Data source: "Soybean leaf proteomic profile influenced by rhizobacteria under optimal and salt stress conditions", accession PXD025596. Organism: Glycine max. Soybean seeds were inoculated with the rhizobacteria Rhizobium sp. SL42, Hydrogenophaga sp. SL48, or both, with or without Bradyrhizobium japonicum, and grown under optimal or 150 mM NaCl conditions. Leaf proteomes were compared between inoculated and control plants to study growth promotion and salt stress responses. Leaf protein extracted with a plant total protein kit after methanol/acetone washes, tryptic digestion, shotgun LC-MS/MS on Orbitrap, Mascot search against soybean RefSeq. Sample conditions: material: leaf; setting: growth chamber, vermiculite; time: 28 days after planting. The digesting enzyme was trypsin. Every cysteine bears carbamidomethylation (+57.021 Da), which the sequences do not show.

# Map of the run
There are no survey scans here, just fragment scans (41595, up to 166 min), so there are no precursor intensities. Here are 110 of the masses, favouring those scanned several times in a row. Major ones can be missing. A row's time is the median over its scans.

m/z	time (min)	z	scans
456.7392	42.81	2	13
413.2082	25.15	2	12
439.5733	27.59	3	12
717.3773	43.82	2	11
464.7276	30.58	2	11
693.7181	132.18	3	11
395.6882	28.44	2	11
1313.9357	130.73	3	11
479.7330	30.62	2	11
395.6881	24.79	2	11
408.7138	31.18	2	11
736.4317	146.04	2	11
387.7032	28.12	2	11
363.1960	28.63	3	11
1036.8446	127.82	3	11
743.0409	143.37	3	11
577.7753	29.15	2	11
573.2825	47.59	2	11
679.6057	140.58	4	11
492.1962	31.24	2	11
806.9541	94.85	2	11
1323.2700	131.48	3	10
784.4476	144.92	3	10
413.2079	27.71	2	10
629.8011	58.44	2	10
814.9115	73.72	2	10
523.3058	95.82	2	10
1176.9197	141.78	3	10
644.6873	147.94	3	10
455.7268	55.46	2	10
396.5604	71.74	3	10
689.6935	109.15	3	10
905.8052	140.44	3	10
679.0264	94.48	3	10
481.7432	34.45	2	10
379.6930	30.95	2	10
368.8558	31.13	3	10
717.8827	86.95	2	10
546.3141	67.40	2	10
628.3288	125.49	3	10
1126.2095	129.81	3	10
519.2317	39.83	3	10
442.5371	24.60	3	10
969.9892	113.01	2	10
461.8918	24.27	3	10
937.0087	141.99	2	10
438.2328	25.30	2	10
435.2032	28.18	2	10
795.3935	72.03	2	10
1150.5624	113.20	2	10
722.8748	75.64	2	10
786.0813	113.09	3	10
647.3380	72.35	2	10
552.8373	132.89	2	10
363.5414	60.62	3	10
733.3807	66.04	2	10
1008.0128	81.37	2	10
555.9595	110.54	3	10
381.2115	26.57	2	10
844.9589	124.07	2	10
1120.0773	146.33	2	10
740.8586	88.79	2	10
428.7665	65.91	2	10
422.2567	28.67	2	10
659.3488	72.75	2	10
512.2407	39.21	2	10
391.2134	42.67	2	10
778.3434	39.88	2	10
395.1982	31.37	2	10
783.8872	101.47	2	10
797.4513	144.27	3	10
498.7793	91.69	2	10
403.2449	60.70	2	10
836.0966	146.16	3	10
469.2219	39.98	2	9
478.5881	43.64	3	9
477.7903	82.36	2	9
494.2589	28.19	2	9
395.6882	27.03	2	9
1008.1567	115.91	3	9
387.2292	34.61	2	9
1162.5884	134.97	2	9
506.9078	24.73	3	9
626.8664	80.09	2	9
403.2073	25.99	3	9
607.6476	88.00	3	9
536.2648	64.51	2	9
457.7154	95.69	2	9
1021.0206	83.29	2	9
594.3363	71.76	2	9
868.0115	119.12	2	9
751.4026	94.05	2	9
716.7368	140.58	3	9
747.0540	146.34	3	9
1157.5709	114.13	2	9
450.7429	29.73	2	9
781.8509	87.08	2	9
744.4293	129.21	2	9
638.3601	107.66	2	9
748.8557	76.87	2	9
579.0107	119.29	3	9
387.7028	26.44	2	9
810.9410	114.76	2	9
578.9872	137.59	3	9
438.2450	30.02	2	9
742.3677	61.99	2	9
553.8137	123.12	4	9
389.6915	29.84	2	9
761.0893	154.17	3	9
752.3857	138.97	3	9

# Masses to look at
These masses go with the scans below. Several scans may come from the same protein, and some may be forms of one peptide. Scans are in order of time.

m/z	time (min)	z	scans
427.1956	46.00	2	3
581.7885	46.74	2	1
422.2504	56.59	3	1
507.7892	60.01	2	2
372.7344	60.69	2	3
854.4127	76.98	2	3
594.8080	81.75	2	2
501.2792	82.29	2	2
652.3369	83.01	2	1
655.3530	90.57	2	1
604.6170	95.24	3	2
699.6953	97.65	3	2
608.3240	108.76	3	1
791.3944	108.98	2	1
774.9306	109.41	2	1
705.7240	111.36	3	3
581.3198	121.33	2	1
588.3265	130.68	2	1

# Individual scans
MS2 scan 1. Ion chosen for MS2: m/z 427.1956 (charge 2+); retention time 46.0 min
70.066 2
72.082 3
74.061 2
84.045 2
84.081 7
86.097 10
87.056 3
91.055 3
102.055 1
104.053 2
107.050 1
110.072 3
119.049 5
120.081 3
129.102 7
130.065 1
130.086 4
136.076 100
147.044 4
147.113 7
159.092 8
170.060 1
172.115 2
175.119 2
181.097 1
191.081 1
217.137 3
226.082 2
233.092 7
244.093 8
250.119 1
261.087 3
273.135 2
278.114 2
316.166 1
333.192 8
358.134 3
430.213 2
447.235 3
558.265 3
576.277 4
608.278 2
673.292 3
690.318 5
First choice: none found

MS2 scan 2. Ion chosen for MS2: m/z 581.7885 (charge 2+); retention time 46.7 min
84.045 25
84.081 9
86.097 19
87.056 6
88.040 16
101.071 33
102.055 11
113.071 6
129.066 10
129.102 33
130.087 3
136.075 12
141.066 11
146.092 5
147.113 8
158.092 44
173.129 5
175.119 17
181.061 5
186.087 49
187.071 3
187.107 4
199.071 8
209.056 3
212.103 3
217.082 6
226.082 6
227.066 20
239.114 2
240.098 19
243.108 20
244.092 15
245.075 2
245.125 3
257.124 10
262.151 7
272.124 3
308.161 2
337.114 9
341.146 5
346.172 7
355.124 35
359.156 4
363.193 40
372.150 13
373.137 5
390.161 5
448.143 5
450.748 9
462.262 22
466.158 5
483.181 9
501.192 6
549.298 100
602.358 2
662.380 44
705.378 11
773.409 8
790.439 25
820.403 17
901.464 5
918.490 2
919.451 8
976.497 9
First choice: EDQQISVTSR
Certainty: very strong, 99%
Protein: RRM domain-containing protein (LOC100786882, I1NI06)
Interpreted peaks:
- 84.045: immonium E-H2O
- 86.097: immonium L/I
- 88.040: immonium D
- 101.071: immonium Q
- 102.055: a1
- 158.092: y1-NH3
- 175.119: y1
- 187.107: int(SV)
- 217.082: a2
- 227.066: b2-H2O
- 244.092: int(DQ)
- 245.075: b2
- 245.125: y2-NH3
- 257.124: int(QQ)
- 262.151: y2
- 346.172: y3-NH3
- 355.124: b3-H2O
- 363.193: y3
- 372.150: int(DQQ)
- 373.137: b3
- 450.748: y8-H2O^2
- 462.262: y4
- 483.181: b4-H2O
- 501.192: b4
- 549.298: y5
- 662.380: y6
- 773.409: y7-NH3
- 790.439: y7
- 901.464: y8-NH3
- 918.490: y8

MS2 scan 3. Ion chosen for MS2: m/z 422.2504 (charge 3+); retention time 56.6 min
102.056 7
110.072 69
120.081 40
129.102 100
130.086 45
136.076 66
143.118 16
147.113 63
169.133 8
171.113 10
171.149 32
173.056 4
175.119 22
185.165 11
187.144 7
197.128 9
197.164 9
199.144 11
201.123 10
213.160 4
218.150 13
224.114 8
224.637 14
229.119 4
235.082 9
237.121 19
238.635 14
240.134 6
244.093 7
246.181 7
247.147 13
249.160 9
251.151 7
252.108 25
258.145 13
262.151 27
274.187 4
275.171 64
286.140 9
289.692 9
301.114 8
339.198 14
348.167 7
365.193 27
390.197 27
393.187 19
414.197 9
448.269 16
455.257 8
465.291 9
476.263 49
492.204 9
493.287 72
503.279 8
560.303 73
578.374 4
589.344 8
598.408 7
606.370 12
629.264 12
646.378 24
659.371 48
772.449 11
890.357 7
First choice: KINHLVGLDGAK
Certainty: very strong, 99%
Protein: NAD-dependent epimerase/dehydratase domain-containing protein (LOC100781477, A0A0R0EY92)
Interpreted peaks:
- 110.072: immonium H
- 129.102: y1-H2O
- 130.086: y1-NH3
- 143.118: int(GL-CO)
- 147.113: y1
- 171.113: int(GL)
- 173.056: int(DG)
- 185.165: int(LV-CO)
- 201.123: y2-NH3
- 213.160: int(LV)
- 218.150: y2
- 224.114: int(NH-CO)
- 229.119: int(LD)
- 238.635: b4-NH3^2
- 244.093: int(DGA)
- 247.147: b4^2
- 251.151: int(HL)
- 252.108: int(NH)
- 258.145: y3-NH3
- 275.171: y3
- 286.140: int(GLD)
- 365.193: int(INH)
- 390.197: y4
- 455.257: y9^2
- 465.291: a4
- 476.263: b4-NH3
- 493.287: b4
- 503.279: y5
- 560.303: y6
- 578.374: a5
- 589.344: b5-NH3
- 606.370: b5
- 659.371: y7
- 772.449: y8

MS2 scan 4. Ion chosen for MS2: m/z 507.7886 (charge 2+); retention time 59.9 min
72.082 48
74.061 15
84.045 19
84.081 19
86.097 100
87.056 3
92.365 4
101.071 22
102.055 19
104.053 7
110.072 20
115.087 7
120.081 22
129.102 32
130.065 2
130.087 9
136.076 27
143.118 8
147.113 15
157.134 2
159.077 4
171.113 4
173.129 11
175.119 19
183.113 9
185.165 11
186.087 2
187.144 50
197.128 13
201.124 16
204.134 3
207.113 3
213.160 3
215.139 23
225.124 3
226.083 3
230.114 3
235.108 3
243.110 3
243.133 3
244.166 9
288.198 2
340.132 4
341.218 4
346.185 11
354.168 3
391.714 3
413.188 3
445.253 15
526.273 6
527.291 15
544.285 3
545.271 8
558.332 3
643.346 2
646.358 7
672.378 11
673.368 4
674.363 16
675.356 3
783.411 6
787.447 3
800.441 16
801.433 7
First choice: TIQNIVGNR
Certainty: very strong, 99%
Protein: Beta-glucosidase (LOC100814740, I1KJ35)
Interpreted peaks:
- 72.082: immonium V
- 74.061: a1
- 84.045: immonium Q-NH3
- 86.097: immonium L/I
- 87.056: immonium N
- 101.071: immonium Q
- 175.119: y1
- 185.165: int(IV-CO)
- 187.144: a2
- 197.128: b2-H2O
- 213.160: int(IV)
- 215.139: b2
- 243.110: int(QN)
- 346.185: y3
- 445.253: y4
- 558.332: y5
- 672.378: y6
- 783.411: y7-NH3
- 800.441: y7

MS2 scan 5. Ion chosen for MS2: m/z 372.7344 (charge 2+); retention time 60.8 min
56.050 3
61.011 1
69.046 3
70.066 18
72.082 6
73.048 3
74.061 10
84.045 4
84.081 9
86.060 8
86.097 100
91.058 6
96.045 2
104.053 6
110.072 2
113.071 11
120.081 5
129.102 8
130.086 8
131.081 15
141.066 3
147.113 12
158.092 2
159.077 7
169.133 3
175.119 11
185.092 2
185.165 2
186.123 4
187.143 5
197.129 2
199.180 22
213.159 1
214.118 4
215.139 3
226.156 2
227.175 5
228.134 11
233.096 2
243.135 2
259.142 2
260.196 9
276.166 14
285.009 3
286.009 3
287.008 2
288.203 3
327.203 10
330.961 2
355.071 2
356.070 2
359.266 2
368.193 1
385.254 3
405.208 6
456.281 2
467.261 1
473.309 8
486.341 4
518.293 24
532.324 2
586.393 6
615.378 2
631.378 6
First choice: GTLNVLK
Certainty: very strong, 98%
Protein: NAD-dependent epimerase/dehydratase domain-containing protein (LOC100781477, A0A0R0EY92)
Interpreted peaks:
- 72.082: immonium V
- 74.061: immonium T
- 84.081: immonium K-NH3
- 86.097: immonium L/I
- 129.102: y1-H2O
- 130.086: y1-NH3
- 131.081: a2
- 141.066: b2-H2O
- 147.113: y1
- 159.077: b2
- 260.196: y2
- 327.203: int(LNV)
- 359.266: y3
- 368.193: b4-H2O
- 456.281: y4-NH3
- 467.261: b5-H2O
- 473.309: y4
- 586.393: y5

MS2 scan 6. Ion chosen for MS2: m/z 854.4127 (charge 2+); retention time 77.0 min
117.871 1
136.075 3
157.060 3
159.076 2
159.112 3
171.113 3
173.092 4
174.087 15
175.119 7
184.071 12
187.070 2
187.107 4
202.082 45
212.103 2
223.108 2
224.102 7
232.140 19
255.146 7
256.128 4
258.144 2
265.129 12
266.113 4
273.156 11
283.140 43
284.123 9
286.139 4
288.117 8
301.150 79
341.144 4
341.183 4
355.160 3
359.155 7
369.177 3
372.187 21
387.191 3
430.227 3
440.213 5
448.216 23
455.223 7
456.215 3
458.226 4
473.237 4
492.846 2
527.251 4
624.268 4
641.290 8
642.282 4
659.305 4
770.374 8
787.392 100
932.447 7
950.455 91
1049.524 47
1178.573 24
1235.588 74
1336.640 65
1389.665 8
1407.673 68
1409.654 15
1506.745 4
First choice: NSVATGEVYPLESEGR
Certainty: very strong, 99%
Protein: 3-isopropylmalate dehydratase (LOC100809737, I1KH38)
Interpreted peaks:
- 136.075: immonium Y
- 159.076: int(TG)
- 159.112: int(SV-CO)
- 171.113: int(VA)
- 173.092: int(AT)
- 174.087: a2
- 175.119: y1
- 184.071: b2-H2O
- 187.070: int(GE)
- 187.107: int(SV)
- 202.082: b2
- 232.140: y2
- 258.144: int(SVA)
- 273.156: a3
- 283.140: b3-H2O
- 284.123: b3-NH3
- 286.139: int(GEV)
- 288.117: int(TGE)
- 301.150: b3
- 355.160: b4-NH3
- 359.155: int(ATGE)
- 372.187: b4
- 448.216: y4
- 455.223: b5-H2O
- 473.237: b5
- 641.290: b7-H2O
- 659.305: b7
- 770.374: y7-NH3
- 787.392: y7
- 932.447: y8-H2O
- 950.455: y8
- 1049.524: y9
- 1178.573: y10
- 1235.588: y11
- 1336.640: y12
- 1389.665: y13-H2O
- 1407.673: y13
- 1506.745: y14

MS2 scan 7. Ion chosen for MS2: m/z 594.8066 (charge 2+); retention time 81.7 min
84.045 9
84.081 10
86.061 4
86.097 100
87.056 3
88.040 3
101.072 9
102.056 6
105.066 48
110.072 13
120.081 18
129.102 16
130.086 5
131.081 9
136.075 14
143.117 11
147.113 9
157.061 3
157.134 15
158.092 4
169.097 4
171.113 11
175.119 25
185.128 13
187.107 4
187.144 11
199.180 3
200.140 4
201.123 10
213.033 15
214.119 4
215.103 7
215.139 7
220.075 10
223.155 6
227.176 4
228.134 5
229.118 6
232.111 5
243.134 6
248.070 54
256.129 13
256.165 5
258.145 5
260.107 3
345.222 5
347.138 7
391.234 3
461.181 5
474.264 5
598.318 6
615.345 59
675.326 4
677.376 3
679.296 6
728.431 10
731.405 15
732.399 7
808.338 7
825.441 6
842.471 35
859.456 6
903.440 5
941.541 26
First choice: SCVNLPTLER
Certainty: very strong, 99%
Protein: NAD-dependent epimerase/dehydratase domain-containing protein (LOC100781477, A0A0R0EY92)
Interpreted peaks:
- 84.045: immonium E-H2O
- 86.097: immonium L/I
- 87.056: immonium N
- 102.056: immonium E
- 158.092: y1-NH3
- 175.119: y1
- 187.144: int(TL-CO)
- 200.140: int(NL-CO)
- 214.119: int(VN)
- 215.139: int(TL)
- 220.075: a2
- 228.134: int(NL)
- 232.111: int(CV-CO)
- 243.134: int(LE)
- 248.070: b2
- 260.107: int(CV)
- 347.138: b3
- 461.181: b4
- 598.318: y5-NH3
- 615.345: y5
- 728.431: y6
- 825.441: y7-NH3
- 842.471: y7
- 941.541: y8

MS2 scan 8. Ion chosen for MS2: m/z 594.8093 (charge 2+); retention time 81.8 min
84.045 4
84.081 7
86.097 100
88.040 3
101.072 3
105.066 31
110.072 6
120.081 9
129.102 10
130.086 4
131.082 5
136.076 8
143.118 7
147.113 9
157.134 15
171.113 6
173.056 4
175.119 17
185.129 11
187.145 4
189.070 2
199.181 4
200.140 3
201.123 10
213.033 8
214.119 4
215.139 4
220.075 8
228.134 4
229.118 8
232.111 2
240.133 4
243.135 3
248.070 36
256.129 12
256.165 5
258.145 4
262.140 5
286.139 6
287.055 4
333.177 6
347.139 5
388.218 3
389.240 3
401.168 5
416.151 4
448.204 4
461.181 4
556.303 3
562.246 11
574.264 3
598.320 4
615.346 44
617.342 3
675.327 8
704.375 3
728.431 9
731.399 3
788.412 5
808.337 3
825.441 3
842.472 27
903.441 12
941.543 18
Same precursor as scan 7 and at about the same time. Recurring here: scan 7's b2, b3, b4, y1, y5, y6, y7 and y8.
First choice: SCVNLPTLER
Certainty: strong, 90%
Protein: NAD-dependent epimerase/dehydratase domain-containing protein (LOC100781477, A0A0R0EY92)
Interpreted peaks:
- 84.045: immonium E-H2O
- 86.097: immonium L/I
- 175.119: y1
- 187.145: int(TL-CO)
- 200.140: int(NL-CO)
- 214.119: int(VN)
- 215.139: int(TL)
- 220.075: a2
- 228.134: int(NL)
- 243.135: int(LE)
- 248.070: b2
- 347.139: b3
- 461.181: b4
- 574.264: b5
- 598.320: y5-NH3
- 615.346: y5
- 728.431: y6
- 825.441: y7-NH3
- 842.472: y7
- 941.543: y8

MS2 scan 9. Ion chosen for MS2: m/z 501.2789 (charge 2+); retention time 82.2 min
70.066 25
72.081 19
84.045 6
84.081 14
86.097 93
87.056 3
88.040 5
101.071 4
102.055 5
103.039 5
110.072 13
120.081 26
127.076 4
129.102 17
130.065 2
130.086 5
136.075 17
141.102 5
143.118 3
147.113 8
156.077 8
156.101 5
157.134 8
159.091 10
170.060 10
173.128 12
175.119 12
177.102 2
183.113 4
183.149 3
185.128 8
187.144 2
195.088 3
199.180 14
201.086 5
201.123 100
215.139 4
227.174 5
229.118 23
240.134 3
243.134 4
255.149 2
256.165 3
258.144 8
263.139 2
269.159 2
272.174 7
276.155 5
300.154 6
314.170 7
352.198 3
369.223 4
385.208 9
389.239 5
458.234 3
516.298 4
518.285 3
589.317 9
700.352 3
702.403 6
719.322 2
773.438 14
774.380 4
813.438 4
First choice: DIALAEIEK
Certainty: very strong, 99%
Protein: Remorin C-terminal domain-containing protein (LOC100802984, I1KID4)
Interpreted peaks:
- 84.045: immonium E-H2O
- 84.081: immonium K-NH3
- 86.097: immonium L/I
- 88.040: a1
- 102.055: immonium E
- 129.102: y1-H2O
- 130.086: y1-NH3
- 147.113: y1
- 157.134: int(IA-CO)
- 185.128: int(IA)
- 201.086: int(AE)
- 201.123: a2
- 215.139: int(EI-CO)
- 229.118: b2
- 243.134: int(EI)
- 256.165: int(ALA)
- 258.144: y2-H2O
- 276.155: y2
- 300.154: b3
- 314.170: int(LAE)
- 385.208: int(ALAE)
- 389.239: y3
- 518.285: y4
- 589.317: y5
- 702.403: y6
- 773.438: y7

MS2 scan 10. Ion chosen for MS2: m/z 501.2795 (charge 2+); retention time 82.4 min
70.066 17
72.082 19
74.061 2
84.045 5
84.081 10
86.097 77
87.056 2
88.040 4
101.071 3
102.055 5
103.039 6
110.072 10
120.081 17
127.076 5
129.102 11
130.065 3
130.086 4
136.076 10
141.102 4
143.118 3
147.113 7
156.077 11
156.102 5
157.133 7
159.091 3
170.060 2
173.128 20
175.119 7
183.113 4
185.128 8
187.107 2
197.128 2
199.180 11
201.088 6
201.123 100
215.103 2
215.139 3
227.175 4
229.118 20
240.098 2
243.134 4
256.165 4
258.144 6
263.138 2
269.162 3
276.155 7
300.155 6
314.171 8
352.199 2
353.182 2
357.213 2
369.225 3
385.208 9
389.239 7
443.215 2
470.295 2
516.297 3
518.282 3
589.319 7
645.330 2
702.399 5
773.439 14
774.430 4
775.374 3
The same precursor as scan 9 and at about the same time. The peaks in common include that scan's b3, y1, y2, y3, y4, y5, y6 and y7.
First choice: DIALAEIEK
Certainty: very strong, 99%
Protein: Remorin C-terminal domain-containing protein (LOC100802984, I1KID4)
Interpreted peaks:
- 84.045: immonium E-H2O
- 84.081: immonium K-NH3
- 86.097: immonium L/I
- 88.040: a1
- 102.055: immonium E
- 129.102: y1-H2O
- 130.086: y1-NH3
- 147.113: y1
- 157.133: int(IA-CO)
- 185.128: int(IA)
- 201.088: int(AE)
- 201.123: a2
- 215.139: int(EI-CO)
- 229.118: b2
- 243.134: int(EI)
- 256.165: int(ALA)
- 258.144: y2-H2O
- 276.155: y2
- 300.155: b3
- 314.171: int(LAE)
- 385.208: int(ALAE)
- 389.239: y3
- 443.215: int(AEIE)
- 518.282: y4
- 589.319: y5
- 702.399: y6
- 773.439: y7

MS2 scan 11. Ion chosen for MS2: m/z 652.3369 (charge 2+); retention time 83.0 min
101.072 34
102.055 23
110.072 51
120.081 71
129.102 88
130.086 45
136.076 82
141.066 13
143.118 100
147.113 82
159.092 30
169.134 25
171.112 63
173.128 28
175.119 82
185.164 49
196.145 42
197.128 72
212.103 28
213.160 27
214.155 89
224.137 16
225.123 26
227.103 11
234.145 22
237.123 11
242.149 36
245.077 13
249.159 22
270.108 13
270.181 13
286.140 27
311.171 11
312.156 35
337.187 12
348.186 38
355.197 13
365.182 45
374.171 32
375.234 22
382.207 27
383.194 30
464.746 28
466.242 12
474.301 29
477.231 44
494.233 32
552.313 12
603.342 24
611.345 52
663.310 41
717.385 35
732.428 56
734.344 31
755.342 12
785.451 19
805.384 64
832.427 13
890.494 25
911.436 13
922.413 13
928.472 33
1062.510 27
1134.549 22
First choice: QLSAVAAWENSK
Certainty: very strong, 99%
Protein: Remorin C-terminal domain-containing protein (LOC100802984, I1KID4)
Interpreted peaks:
- 101.072: a1
- 102.055: immonium E
- 129.102: y1-H2O
- 130.086: y1-NH3
- 147.113: y1
- 159.092: immonium W
- 214.155: a2
- 224.137: b2-H2O
- 225.123: b2-NH3
- 234.145: y2
- 242.149: b2
- 311.171: b3-H2O
- 312.156: b3-NH3
- 348.186: y3
- 382.207: b4-H2O
- 383.194: b4-NH3
- 477.231: y4
- 552.313: b6-H2O
- 663.310: y5
- 734.344: y6
- 805.384: y7
- 1062.510: y10

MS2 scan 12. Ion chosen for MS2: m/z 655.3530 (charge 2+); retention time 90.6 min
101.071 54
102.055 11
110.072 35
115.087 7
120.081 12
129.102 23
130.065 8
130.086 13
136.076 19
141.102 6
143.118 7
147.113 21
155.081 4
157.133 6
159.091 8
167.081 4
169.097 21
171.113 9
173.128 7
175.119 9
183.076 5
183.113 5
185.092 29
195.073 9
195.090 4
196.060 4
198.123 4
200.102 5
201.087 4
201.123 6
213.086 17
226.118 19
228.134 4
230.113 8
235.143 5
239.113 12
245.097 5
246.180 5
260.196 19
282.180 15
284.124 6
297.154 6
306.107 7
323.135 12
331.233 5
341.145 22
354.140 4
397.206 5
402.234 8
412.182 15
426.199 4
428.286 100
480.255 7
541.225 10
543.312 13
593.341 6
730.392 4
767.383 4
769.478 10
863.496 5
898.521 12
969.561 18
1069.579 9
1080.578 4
First choice: DPQAELLDPALK
Certainty: very strong, 99%
Protein: NAD-dependent epimerase/dehydratase domain-containing protein (LOC100781477, A0A0R0EY92)
Interpreted peaks:
- 101.071: immonium Q
- 102.055: immonium E
- 129.102: y1-H2O
- 130.086: y1-NH3
- 141.102: int(PA-CO)
- 147.113: y1
- 169.097: int(PA)
- 183.076: int(AE-H2O)
- 185.092: a2
- 195.073: b2-H2O
- 198.123: int(PQ-CO)
- 200.102: int(QA)
- 201.087: int(AE)
- 213.086: b2
- 226.118: int(PQ)
- 260.196: y2
- 282.180: int(PAL)
- 284.124: int(DPA)
- 297.154: int(PQA)
- 323.135: b3-H2O
- 331.233: y3
- 341.145: b3
- 397.206: int(LDPA)
- 412.182: b4
- 426.199: int(PQAE)
- 428.286: y4
- 541.225: b5
- 543.312: y5
- 769.478: y7
- 898.521: y8
- 969.561: y9

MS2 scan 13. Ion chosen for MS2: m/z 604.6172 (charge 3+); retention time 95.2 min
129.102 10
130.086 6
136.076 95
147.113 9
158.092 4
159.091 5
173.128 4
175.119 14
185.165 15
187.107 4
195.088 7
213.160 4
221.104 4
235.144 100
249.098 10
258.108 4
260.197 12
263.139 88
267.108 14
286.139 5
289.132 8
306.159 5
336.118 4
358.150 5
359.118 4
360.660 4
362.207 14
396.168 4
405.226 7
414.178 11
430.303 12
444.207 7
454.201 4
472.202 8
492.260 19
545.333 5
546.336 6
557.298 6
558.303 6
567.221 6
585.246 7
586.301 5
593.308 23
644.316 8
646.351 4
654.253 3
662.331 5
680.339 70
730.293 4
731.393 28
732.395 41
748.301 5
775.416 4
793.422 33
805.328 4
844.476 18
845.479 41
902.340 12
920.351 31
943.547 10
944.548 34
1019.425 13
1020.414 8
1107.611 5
First choice: EHFGNYGDVLSTSVMR
Certainty: very strong, 99%
Protein: RRM domain-containing protein (LOC100786882, I1NI06)
Interpreted peaks:
- 136.076: immonium Y
- 158.092: y1-NH3
- 175.119: y1
- 185.165: int(VL-CO)
- 187.107: int(SV)
- 213.160: int(VL)
- 249.098: b2-H2O
- 267.108: b2
- 289.132: y2-NH3
- 306.159: y2
- 336.118: int(YGD)
- 396.168: b3-H2O
- 405.226: y3
- 414.178: b3
- 492.260: y4
- 585.246: b5
- 593.308: y5
- 662.331: y6-H2O
- 680.339: y6
- 730.293: b6-H2O
- 748.301: b6
- 775.416: y7-H2O
- 793.422: y7
- 805.328: b7
- 902.340: b8-H2O
- 920.351: b8
- 1019.425: b9
Probably mixed in: VYVIGEDGILK/2 at m/z 603.34, with y1 147.113, y2 260.197, b2 263.139, b3 362.207, y4 430.303, y5 545.333, y7 731.393, y8 844.476, y9 943.547

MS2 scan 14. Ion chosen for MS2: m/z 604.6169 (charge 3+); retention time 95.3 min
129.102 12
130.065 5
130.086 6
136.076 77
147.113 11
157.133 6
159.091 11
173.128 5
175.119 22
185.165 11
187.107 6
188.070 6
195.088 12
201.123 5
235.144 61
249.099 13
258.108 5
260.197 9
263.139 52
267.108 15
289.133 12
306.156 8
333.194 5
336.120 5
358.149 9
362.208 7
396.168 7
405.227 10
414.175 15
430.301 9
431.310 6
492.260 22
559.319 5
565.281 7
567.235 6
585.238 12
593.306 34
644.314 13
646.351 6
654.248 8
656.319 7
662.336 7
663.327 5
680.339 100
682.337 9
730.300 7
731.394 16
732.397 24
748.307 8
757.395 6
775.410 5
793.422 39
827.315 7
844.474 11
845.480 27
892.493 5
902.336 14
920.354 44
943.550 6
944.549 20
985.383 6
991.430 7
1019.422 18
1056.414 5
The same precursor as scan 13 and at about the same time. Shared peaks include scan 13's b9, y1, y2, y3, y4, y5, y6 and y7.
First choice: EHFGNYGDVLSTSVMR
Certainty: very strong, 99%
Protein: RRM domain-containing protein (LOC100786882, I1NI06)
Interpreted peaks:
- 136.076: immonium Y
- 173.128: int(LS-CO)
- 175.119: y1
- 187.107: int(SV)
- 201.123: int(LS)
- 249.099: b2-H2O
- 267.108: b2
- 289.133: y2-NH3
- 306.156: y2
- 336.120: int(YGD)
- 396.168: b3-H2O
- 405.227: y3
- 414.175: b3
- 492.260: y4
- 567.235: b5-H2O
- 585.238: b5
- 593.306: y5
- 662.336: y6-H2O
- 680.339: y6
- 730.300: b6-H2O
- 748.307: b6
- 775.410: y7-H2O
- 793.422: y7
- 892.493: y8
- 902.336: b8-H2O
- 920.354: b8
- 991.430: a9
- 1019.422: b9
Probably mixed in: VYVIGEDGILK/2 at m/z 603.34, with y1 147.113, y2 260.197, b2 263.139, b3 362.208, y4 430.301, y7 731.394, y8 844.474, y9 943.550

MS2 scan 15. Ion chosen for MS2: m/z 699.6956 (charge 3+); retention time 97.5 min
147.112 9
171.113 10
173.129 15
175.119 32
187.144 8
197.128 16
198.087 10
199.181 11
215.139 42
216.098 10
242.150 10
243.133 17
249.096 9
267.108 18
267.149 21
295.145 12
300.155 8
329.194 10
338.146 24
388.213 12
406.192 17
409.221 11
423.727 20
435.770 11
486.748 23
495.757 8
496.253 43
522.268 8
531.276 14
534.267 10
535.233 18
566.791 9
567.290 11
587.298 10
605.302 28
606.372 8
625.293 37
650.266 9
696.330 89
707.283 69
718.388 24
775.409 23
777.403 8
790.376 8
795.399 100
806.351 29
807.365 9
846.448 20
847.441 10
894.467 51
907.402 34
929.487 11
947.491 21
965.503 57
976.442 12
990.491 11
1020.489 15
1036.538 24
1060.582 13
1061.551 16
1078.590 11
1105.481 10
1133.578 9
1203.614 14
First choice: EHAPVALGASGAAAVVAESYAR
Certainty: very strong, 99%
Protein: 3-isopropylmalate dehydratase (LOC100809737, I1KH38)
Interpreted peaks:
- 171.113: int(VA)
- 175.119: y1
- 197.128: int(PV)
- 198.087: int(GAS-H2O)
- 216.098: int(GAS)
- 242.150: int(ALG)
- 249.096: b2-H2O
- 267.108: b2
- 300.155: int(VAE)
- 338.146: b3
- 388.213: b8^2
- 409.221: y3
- 423.727: b9^2
- 486.748: b11-H2O^2
- 495.757: b11^2
- 496.253: y4
- 522.268: b12-H2O^2
- 531.276: b12^2
- 534.267: b5
- 566.791: b13^2
- 567.290: b13^2 13C
- 587.298: b6-H2O
- 605.302: b6
- 625.293: y5
- 696.330: y6
- 718.388: b7
- 775.409: b8
- 795.399: y7
- 846.448: b9
- 894.467: y8
- 947.491: y9-H2O
- 965.503: y9
- 990.491: b11
- 1036.538: y10
- 1203.614: b14
Probably mixed in: ELLGAGHSVTILTVGDEGSDK/3 at m/z 700.03, with y1 147.112, b2 243.133, y4 406.192, y5 535.233, y6 650.266, y7 707.283, y8 806.351, y9 907.402, y10 1020.489, b11 1078.590

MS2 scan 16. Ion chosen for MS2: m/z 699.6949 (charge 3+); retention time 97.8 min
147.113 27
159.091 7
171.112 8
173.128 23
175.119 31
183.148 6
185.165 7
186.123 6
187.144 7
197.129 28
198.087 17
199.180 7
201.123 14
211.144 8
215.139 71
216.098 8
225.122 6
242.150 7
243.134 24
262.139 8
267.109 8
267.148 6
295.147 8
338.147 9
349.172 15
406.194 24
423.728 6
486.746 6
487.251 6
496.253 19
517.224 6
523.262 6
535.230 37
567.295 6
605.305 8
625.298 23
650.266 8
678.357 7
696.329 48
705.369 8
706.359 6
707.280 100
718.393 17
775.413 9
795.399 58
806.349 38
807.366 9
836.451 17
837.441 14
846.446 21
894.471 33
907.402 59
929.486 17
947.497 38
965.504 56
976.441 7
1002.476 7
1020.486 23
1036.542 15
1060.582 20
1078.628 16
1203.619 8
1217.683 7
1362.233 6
Same precursor as scan 15 and at about the same time. The peaks in common include scan 15's y1, y4, y5, y6, y7, y8, y9 and y10.
First choice: EHAPVALGASGAAAVVAESYAR
Certainty: very strong, 99%
Protein: 3-isopropylmalate dehydratase (LOC100809737, I1KH38)
Interpreted peaks:
- 175.119: y1
- 198.087: int(GAS-H2O)
- 216.098: int(GAS)
- 242.150: int(ALG)
- 267.109: b2
- 338.147: b3
- 423.728: b9^2
- 486.746: b11-H2O^2
- 487.251: b11-H2O^2 13C
- 496.253: y4
- 605.305: b6
- 625.298: y5
- 696.329: y6
- 718.393: b7
- 775.413: b8
- 795.399: y7
- 846.446: b9
- 894.471: y8
- 947.497: y9-H2O
- 965.504: y9
- 1036.542: y10
- 1203.619: b14
Probably mixed in: ELLGAGHSVTILTVGDEGSDK/3 at m/z 700.03, with y1 147.113, b2 243.134, y2 262.139, y3 349.172, y4 406.194, y6 650.266, b7 678.357, y8 806.349, y9 907.402, y10 1020.486

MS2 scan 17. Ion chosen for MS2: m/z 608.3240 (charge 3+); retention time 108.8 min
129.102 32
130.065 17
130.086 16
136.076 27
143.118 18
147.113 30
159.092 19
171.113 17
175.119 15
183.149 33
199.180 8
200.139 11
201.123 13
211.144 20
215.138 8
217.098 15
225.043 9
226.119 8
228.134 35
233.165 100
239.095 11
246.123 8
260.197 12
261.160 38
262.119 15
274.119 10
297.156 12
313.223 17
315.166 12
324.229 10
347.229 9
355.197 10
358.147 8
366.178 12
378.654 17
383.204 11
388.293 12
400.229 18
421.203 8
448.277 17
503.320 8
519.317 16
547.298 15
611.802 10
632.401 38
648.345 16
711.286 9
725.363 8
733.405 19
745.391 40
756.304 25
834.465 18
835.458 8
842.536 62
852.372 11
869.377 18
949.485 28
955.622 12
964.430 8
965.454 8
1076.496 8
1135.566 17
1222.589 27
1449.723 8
First choice: LFIGGISWDTTEDKLK
Certainty: very strong, 99%
Protein: RRM domain-containing protein (LOC100786882, I1NI06)
Interpreted peaks:
- 129.102: y1-H2O
- 130.086: y1-NH3
- 147.113: y1
- 159.092: immonium W
- 228.134: int(IGG)
- 233.165: a2
- 260.197: y2
- 261.160: b2
- 315.166: int(GGIS)
- 388.293: y3
- 503.320: y4
- 611.802: y10^2
- 725.363: y13^2
- 733.405: y6
- 834.465: y7
- 949.485: y8
- 1135.566: y9
- 1222.589: y10
- 1449.723: y13
Probably mixed in: FNNENHLIPILATSLK/3 at m/z 608.67, with b2 262.119, y3 347.229, y4 448.277, y5 519.317, y6 632.401, b6 756.304, y8 842.536, y9 955.622

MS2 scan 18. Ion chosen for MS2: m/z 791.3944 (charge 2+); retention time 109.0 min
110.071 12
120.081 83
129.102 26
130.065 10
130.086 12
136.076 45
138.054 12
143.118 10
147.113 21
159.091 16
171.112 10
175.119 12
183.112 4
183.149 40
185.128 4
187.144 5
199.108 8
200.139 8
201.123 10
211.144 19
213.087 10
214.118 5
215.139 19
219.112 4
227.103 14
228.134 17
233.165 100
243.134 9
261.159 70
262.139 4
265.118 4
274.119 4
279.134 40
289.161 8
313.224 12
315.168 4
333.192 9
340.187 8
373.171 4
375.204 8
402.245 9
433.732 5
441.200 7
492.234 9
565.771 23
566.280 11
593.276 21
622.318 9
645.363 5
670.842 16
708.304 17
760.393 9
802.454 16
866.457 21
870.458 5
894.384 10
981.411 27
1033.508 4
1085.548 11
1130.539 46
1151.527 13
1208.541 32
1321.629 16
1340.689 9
Against scan 17, the neutral mass is about 241.18 Da lighter. Shared peaks include that scan's b2 and y1. Moved by the same mass: that scan's y4 to 262.139 (y2 here), y6 to 492.234 (y4 here), y7 to 593.276 (y5 here), y8 to 708.304 (y6 here), y9 to 894.384 (y7 here).
First choice: LFIGGISWDTTEDK
Certainty: very strong, 99%
Protein: RRM domain-containing protein (LOC100786882, I1NI06)
Interpreted peaks:
- 120.081: immonium F
- 129.102: y1-H2O
- 130.086: y1-NH3
- 143.118: int(IG-CO)
- 147.113: y1
- 159.091: immonium W
- 171.112: int(IG)
- 183.112: int(IS-H2O)
- 201.123: int(IS)
- 228.134: int(IGG)
- 233.165: a2
- 261.159: b2
- 262.139: y2
- 274.119: int(SW)
- 315.168: int(GGIS)
- 373.171: y3-H2O
- 375.204: int(FIGG)
- 492.234: y4
- 593.276: y5
- 708.304: y6
- 894.384: y7
- 981.411: y8
- 1151.527: y10
- 1208.541: y11
- 1321.629: y12

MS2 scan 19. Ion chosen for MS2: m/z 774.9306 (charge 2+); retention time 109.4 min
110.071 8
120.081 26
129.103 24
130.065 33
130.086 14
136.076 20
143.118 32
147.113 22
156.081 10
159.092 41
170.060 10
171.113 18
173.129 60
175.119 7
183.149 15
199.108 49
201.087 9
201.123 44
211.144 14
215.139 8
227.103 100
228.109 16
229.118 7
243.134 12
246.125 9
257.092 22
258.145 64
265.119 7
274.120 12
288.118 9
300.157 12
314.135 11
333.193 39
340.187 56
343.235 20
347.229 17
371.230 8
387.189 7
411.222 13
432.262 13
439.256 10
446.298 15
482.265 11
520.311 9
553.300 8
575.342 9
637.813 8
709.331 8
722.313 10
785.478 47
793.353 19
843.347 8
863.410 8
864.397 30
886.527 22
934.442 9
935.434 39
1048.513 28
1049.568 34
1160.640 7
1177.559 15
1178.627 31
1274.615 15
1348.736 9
First choice: SLGIEYTPLEVSLK
Certainty: very strong, 99%
Protein: NAD-dependent epimerase/dehydratase domain-containing protein (LOC100781477, A0A0R0EY92)
Interpreted peaks:
- 129.103: y1-H2O
- 130.086: y1-NH3
- 136.076: immonium Y
- 147.113: y1
- 173.129: a2
- 201.123: b2
- 258.145: b3
- 300.157: int(GIE)
- 340.187: int(PLE)
- 343.235: a4
- 347.229: y3
- 371.230: b4
- 439.256: int(PLEV)
- 446.298: y4
- 482.265: b5-H2O
- 575.342: y5
- 785.478: y7
- 886.527: y8
- 1178.627: y10
- 1348.736: y12

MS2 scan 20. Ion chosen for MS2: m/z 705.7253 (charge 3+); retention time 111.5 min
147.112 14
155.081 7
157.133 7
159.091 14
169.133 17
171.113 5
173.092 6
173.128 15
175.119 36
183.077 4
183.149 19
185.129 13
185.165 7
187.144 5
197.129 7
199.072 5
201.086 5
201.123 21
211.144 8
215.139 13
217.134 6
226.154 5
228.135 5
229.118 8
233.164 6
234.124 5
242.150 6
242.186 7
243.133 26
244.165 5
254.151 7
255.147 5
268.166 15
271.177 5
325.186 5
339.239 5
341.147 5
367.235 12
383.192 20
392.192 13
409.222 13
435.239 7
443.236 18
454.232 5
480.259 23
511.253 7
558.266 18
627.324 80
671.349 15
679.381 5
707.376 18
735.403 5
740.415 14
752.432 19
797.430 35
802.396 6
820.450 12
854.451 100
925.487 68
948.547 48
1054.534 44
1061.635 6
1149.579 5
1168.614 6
First choice: LKPIGDAGPVIEAGGIFAYAR
Certainty: very strong, 99%
Protein: 3-isopropylmalate dehydratase (LOC100809737, I1KH38)
Interpreted peaks:
- 155.081: int(GP)
- 169.133: int(PV-CO)
- 171.113: int(IG)
- 173.092: int(EA-CO)
- 175.119: y1
- 183.077: int(EA-H2O)
- 183.149: int(PI-CO)
- 197.129: int(PV)
- 201.086: int(EA)
- 211.144: int(PI)
- 215.139: int(IE-CO)
- 226.154: int(KP)
- 228.135: int(GGI)
- 242.186: b2
- 243.133: int(IE)
- 254.151: int(GPV)
- 268.166: int(PIG)
- 325.186: int(AGPV)
- 339.239: b3
- 341.147: int(DAGP)
- 367.235: int(GPVI)
- 383.192: int(PIGD)
- 392.192: y3-NH3
- 409.222: y3
- 454.232: int(PIGDA)
- 480.259: y4
- 511.253: int(PIGDAG)
- 627.324: y5
- 679.381: b15-H2O^2
- 735.403: b8-NH3
- 740.415: y6
- 752.432: b8
- 797.430: y7
- 854.451: y8
- 925.487: y9
- 948.547: b10
- 1054.534: y10
- 1061.635: b11

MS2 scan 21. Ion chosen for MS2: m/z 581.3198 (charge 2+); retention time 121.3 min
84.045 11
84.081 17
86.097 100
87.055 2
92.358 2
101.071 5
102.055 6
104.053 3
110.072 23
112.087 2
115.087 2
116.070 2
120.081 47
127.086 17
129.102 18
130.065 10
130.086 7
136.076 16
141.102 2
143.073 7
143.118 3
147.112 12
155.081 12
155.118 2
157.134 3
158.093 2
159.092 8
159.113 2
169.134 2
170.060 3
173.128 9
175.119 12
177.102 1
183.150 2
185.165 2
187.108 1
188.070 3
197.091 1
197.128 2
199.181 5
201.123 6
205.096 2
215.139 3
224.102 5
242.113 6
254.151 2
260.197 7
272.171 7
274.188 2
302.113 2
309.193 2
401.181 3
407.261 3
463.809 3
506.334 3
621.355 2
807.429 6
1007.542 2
First choice: GPSIWDVFIK
Certainty: very strong, 99%
Protein: a variant or close relative of Beta-glucosidase (LOC100814740, I1KJ35)
Interpreted peaks:
- 84.081: immonium K-NH3
- 86.097: immonium L/I
- 120.081: immonium F
- 127.086: a2
- 129.102: y1-H2O
- 130.086: y1-NH3
- 147.112: y1
- 155.081: b2
- 159.092: immonium W
- 173.128: int(SI-CO)
- 201.123: int(SI)
- 224.102: b3-H2O
- 242.113: b3
- 260.197: y2
- 302.113: int(WD)
- 401.181: int(WDV)
- 407.261: y3
- 506.334: y4
- 621.355: y5
- 807.429: y6
- 1007.542: y8

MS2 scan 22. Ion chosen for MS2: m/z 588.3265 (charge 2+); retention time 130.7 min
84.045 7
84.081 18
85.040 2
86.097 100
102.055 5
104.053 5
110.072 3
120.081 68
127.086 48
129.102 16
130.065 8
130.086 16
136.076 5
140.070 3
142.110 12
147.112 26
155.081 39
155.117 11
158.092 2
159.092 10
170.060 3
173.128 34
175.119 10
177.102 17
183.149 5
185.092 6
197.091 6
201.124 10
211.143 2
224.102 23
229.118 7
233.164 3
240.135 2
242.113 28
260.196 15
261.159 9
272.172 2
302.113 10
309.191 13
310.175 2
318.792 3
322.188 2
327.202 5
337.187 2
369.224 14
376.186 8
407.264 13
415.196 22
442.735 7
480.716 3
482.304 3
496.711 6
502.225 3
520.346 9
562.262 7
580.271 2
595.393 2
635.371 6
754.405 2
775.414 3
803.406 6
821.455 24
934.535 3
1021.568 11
First choice: GPSIWDLFIK
Certainty: very strong, 99%
Protein: Beta-glucosidase (LOC100814740, I1KJ35)
Interpreted peaks:
- 84.081: immonium K-NH3
- 86.097: immonium L/I
- 120.081: immonium F
- 127.086: a2
- 129.102: y1-H2O
- 130.086: y1-NH3
- 147.112: y1
- 155.081: b2
- 159.092: immonium W
- 173.128: int(SI-CO)
- 185.092: int(PS)
- 201.124: int(SI)
- 224.102: b3-H2O
- 229.118: int(DL)
- 233.164: int(LF-CO)
- 242.113: b3
- 260.196: y2
- 261.159: int(LF)
- 302.113: int(WD)
- 337.187: b4-H2O
- 376.186: int(DLF)
- 407.264: y3
- 415.196: int(IWD)
- 502.225: int(SIWD)
- 520.346: y4
- 562.262: int(WDLF)
- 635.371: y5
- 821.455: y6
- 934.535: y7
- 1021.568: y8

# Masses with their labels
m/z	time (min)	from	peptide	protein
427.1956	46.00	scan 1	unlabelled	-
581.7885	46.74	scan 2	EDQQISVTSR	RRM domain-containing protein (I1NI06)
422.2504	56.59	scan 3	KINHLVGLDGAK	NAD-dependent epimerase/dehydratase domain-containing protein (A0A0R0EY92)
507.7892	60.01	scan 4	TIQNIVGNR	Beta-glucosidase (I1KJ35)
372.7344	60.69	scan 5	GTLNVLK	NAD-dependent epimerase/dehydratase domain-containing protein (A0A0R0EY92)
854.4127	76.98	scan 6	NSVATGEVYPLESEGR	3-isopropylmalate dehydratase (I1KH38)
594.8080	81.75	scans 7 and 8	SCVNLPTLER	NAD-dependent epimerase/dehydratase domain-containing protein (A0A0R0EY92)
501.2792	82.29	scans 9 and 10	DIALAEIEK	Remorin C-terminal domain-containing protein (I1KID4)
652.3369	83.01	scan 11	QLSAVAAWENSK	Remorin C-terminal domain-containing protein (I1KID4)
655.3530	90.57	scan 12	DPQAELLDPALK	NAD-dependent epimerase/dehydratase domain-containing protein (A0A0R0EY92)
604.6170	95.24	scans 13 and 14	EHFGNYGDVLSTSVMR	RRM domain-containing protein (I1NI06)
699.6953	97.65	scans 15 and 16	EHAPVALGASGAAAVVAESYAR	3-isopropylmalate dehydratase (I1KH38)
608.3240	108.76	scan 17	LFIGGISWDTTEDKLK	RRM domain-containing protein (I1NI06)
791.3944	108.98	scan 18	LFIGGISWDTTEDK	RRM domain-containing protein (I1NI06)
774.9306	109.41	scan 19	SLGIEYTPLEVSLK	NAD-dependent epimerase/dehydratase domain-containing protein (A0A0R0EY92)
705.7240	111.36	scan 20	LKPIGDAGPVIEAGGIFAYAR	3-isopropylmalate dehydratase (I1KH38)
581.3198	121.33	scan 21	GPSIWDVFIK	a variant or close relative of Beta-glucosidase (I1KJ35)
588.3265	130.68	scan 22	GPSIWDLFIK	Beta-glucosidase (I1KJ35)

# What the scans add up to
- Scans 2, 13, 14, 17 and 18: 4 peptides of RRM domain-containing protein (LOC100786882, I1NI06). These scans cover residues 8-39 and 84-93 of its 476 residues.
- Scans 3, 5, 7, 8, 12 and 19: 5 peptides of NAD-dependent epimerase/dehydratase domain-containing protein (LOC100781477, A0A0R0EY92). These scans cover residues 45-56, 95-123 and 298-311 of its 325 residues.
- Scans 4, 21 and 22: 3 peptides of Beta-glucosidase (LOC100814740, I1KJ35) or of its close relatives.
- Scans 6, 15, 16 and 20: 3 peptides of 3-isopropylmalate dehydratase (LOC100809737, I1KH38). These scans cover residues 146-167, 172-187 and 218-238 of its 246 residues.
- Scans 9, 10 and 11: 2 peptides of Remorin C-terminal domain-containing protein (LOC100802984, I1KID4). These scans cover residues 78-86 and 111-122 of its 198 residues.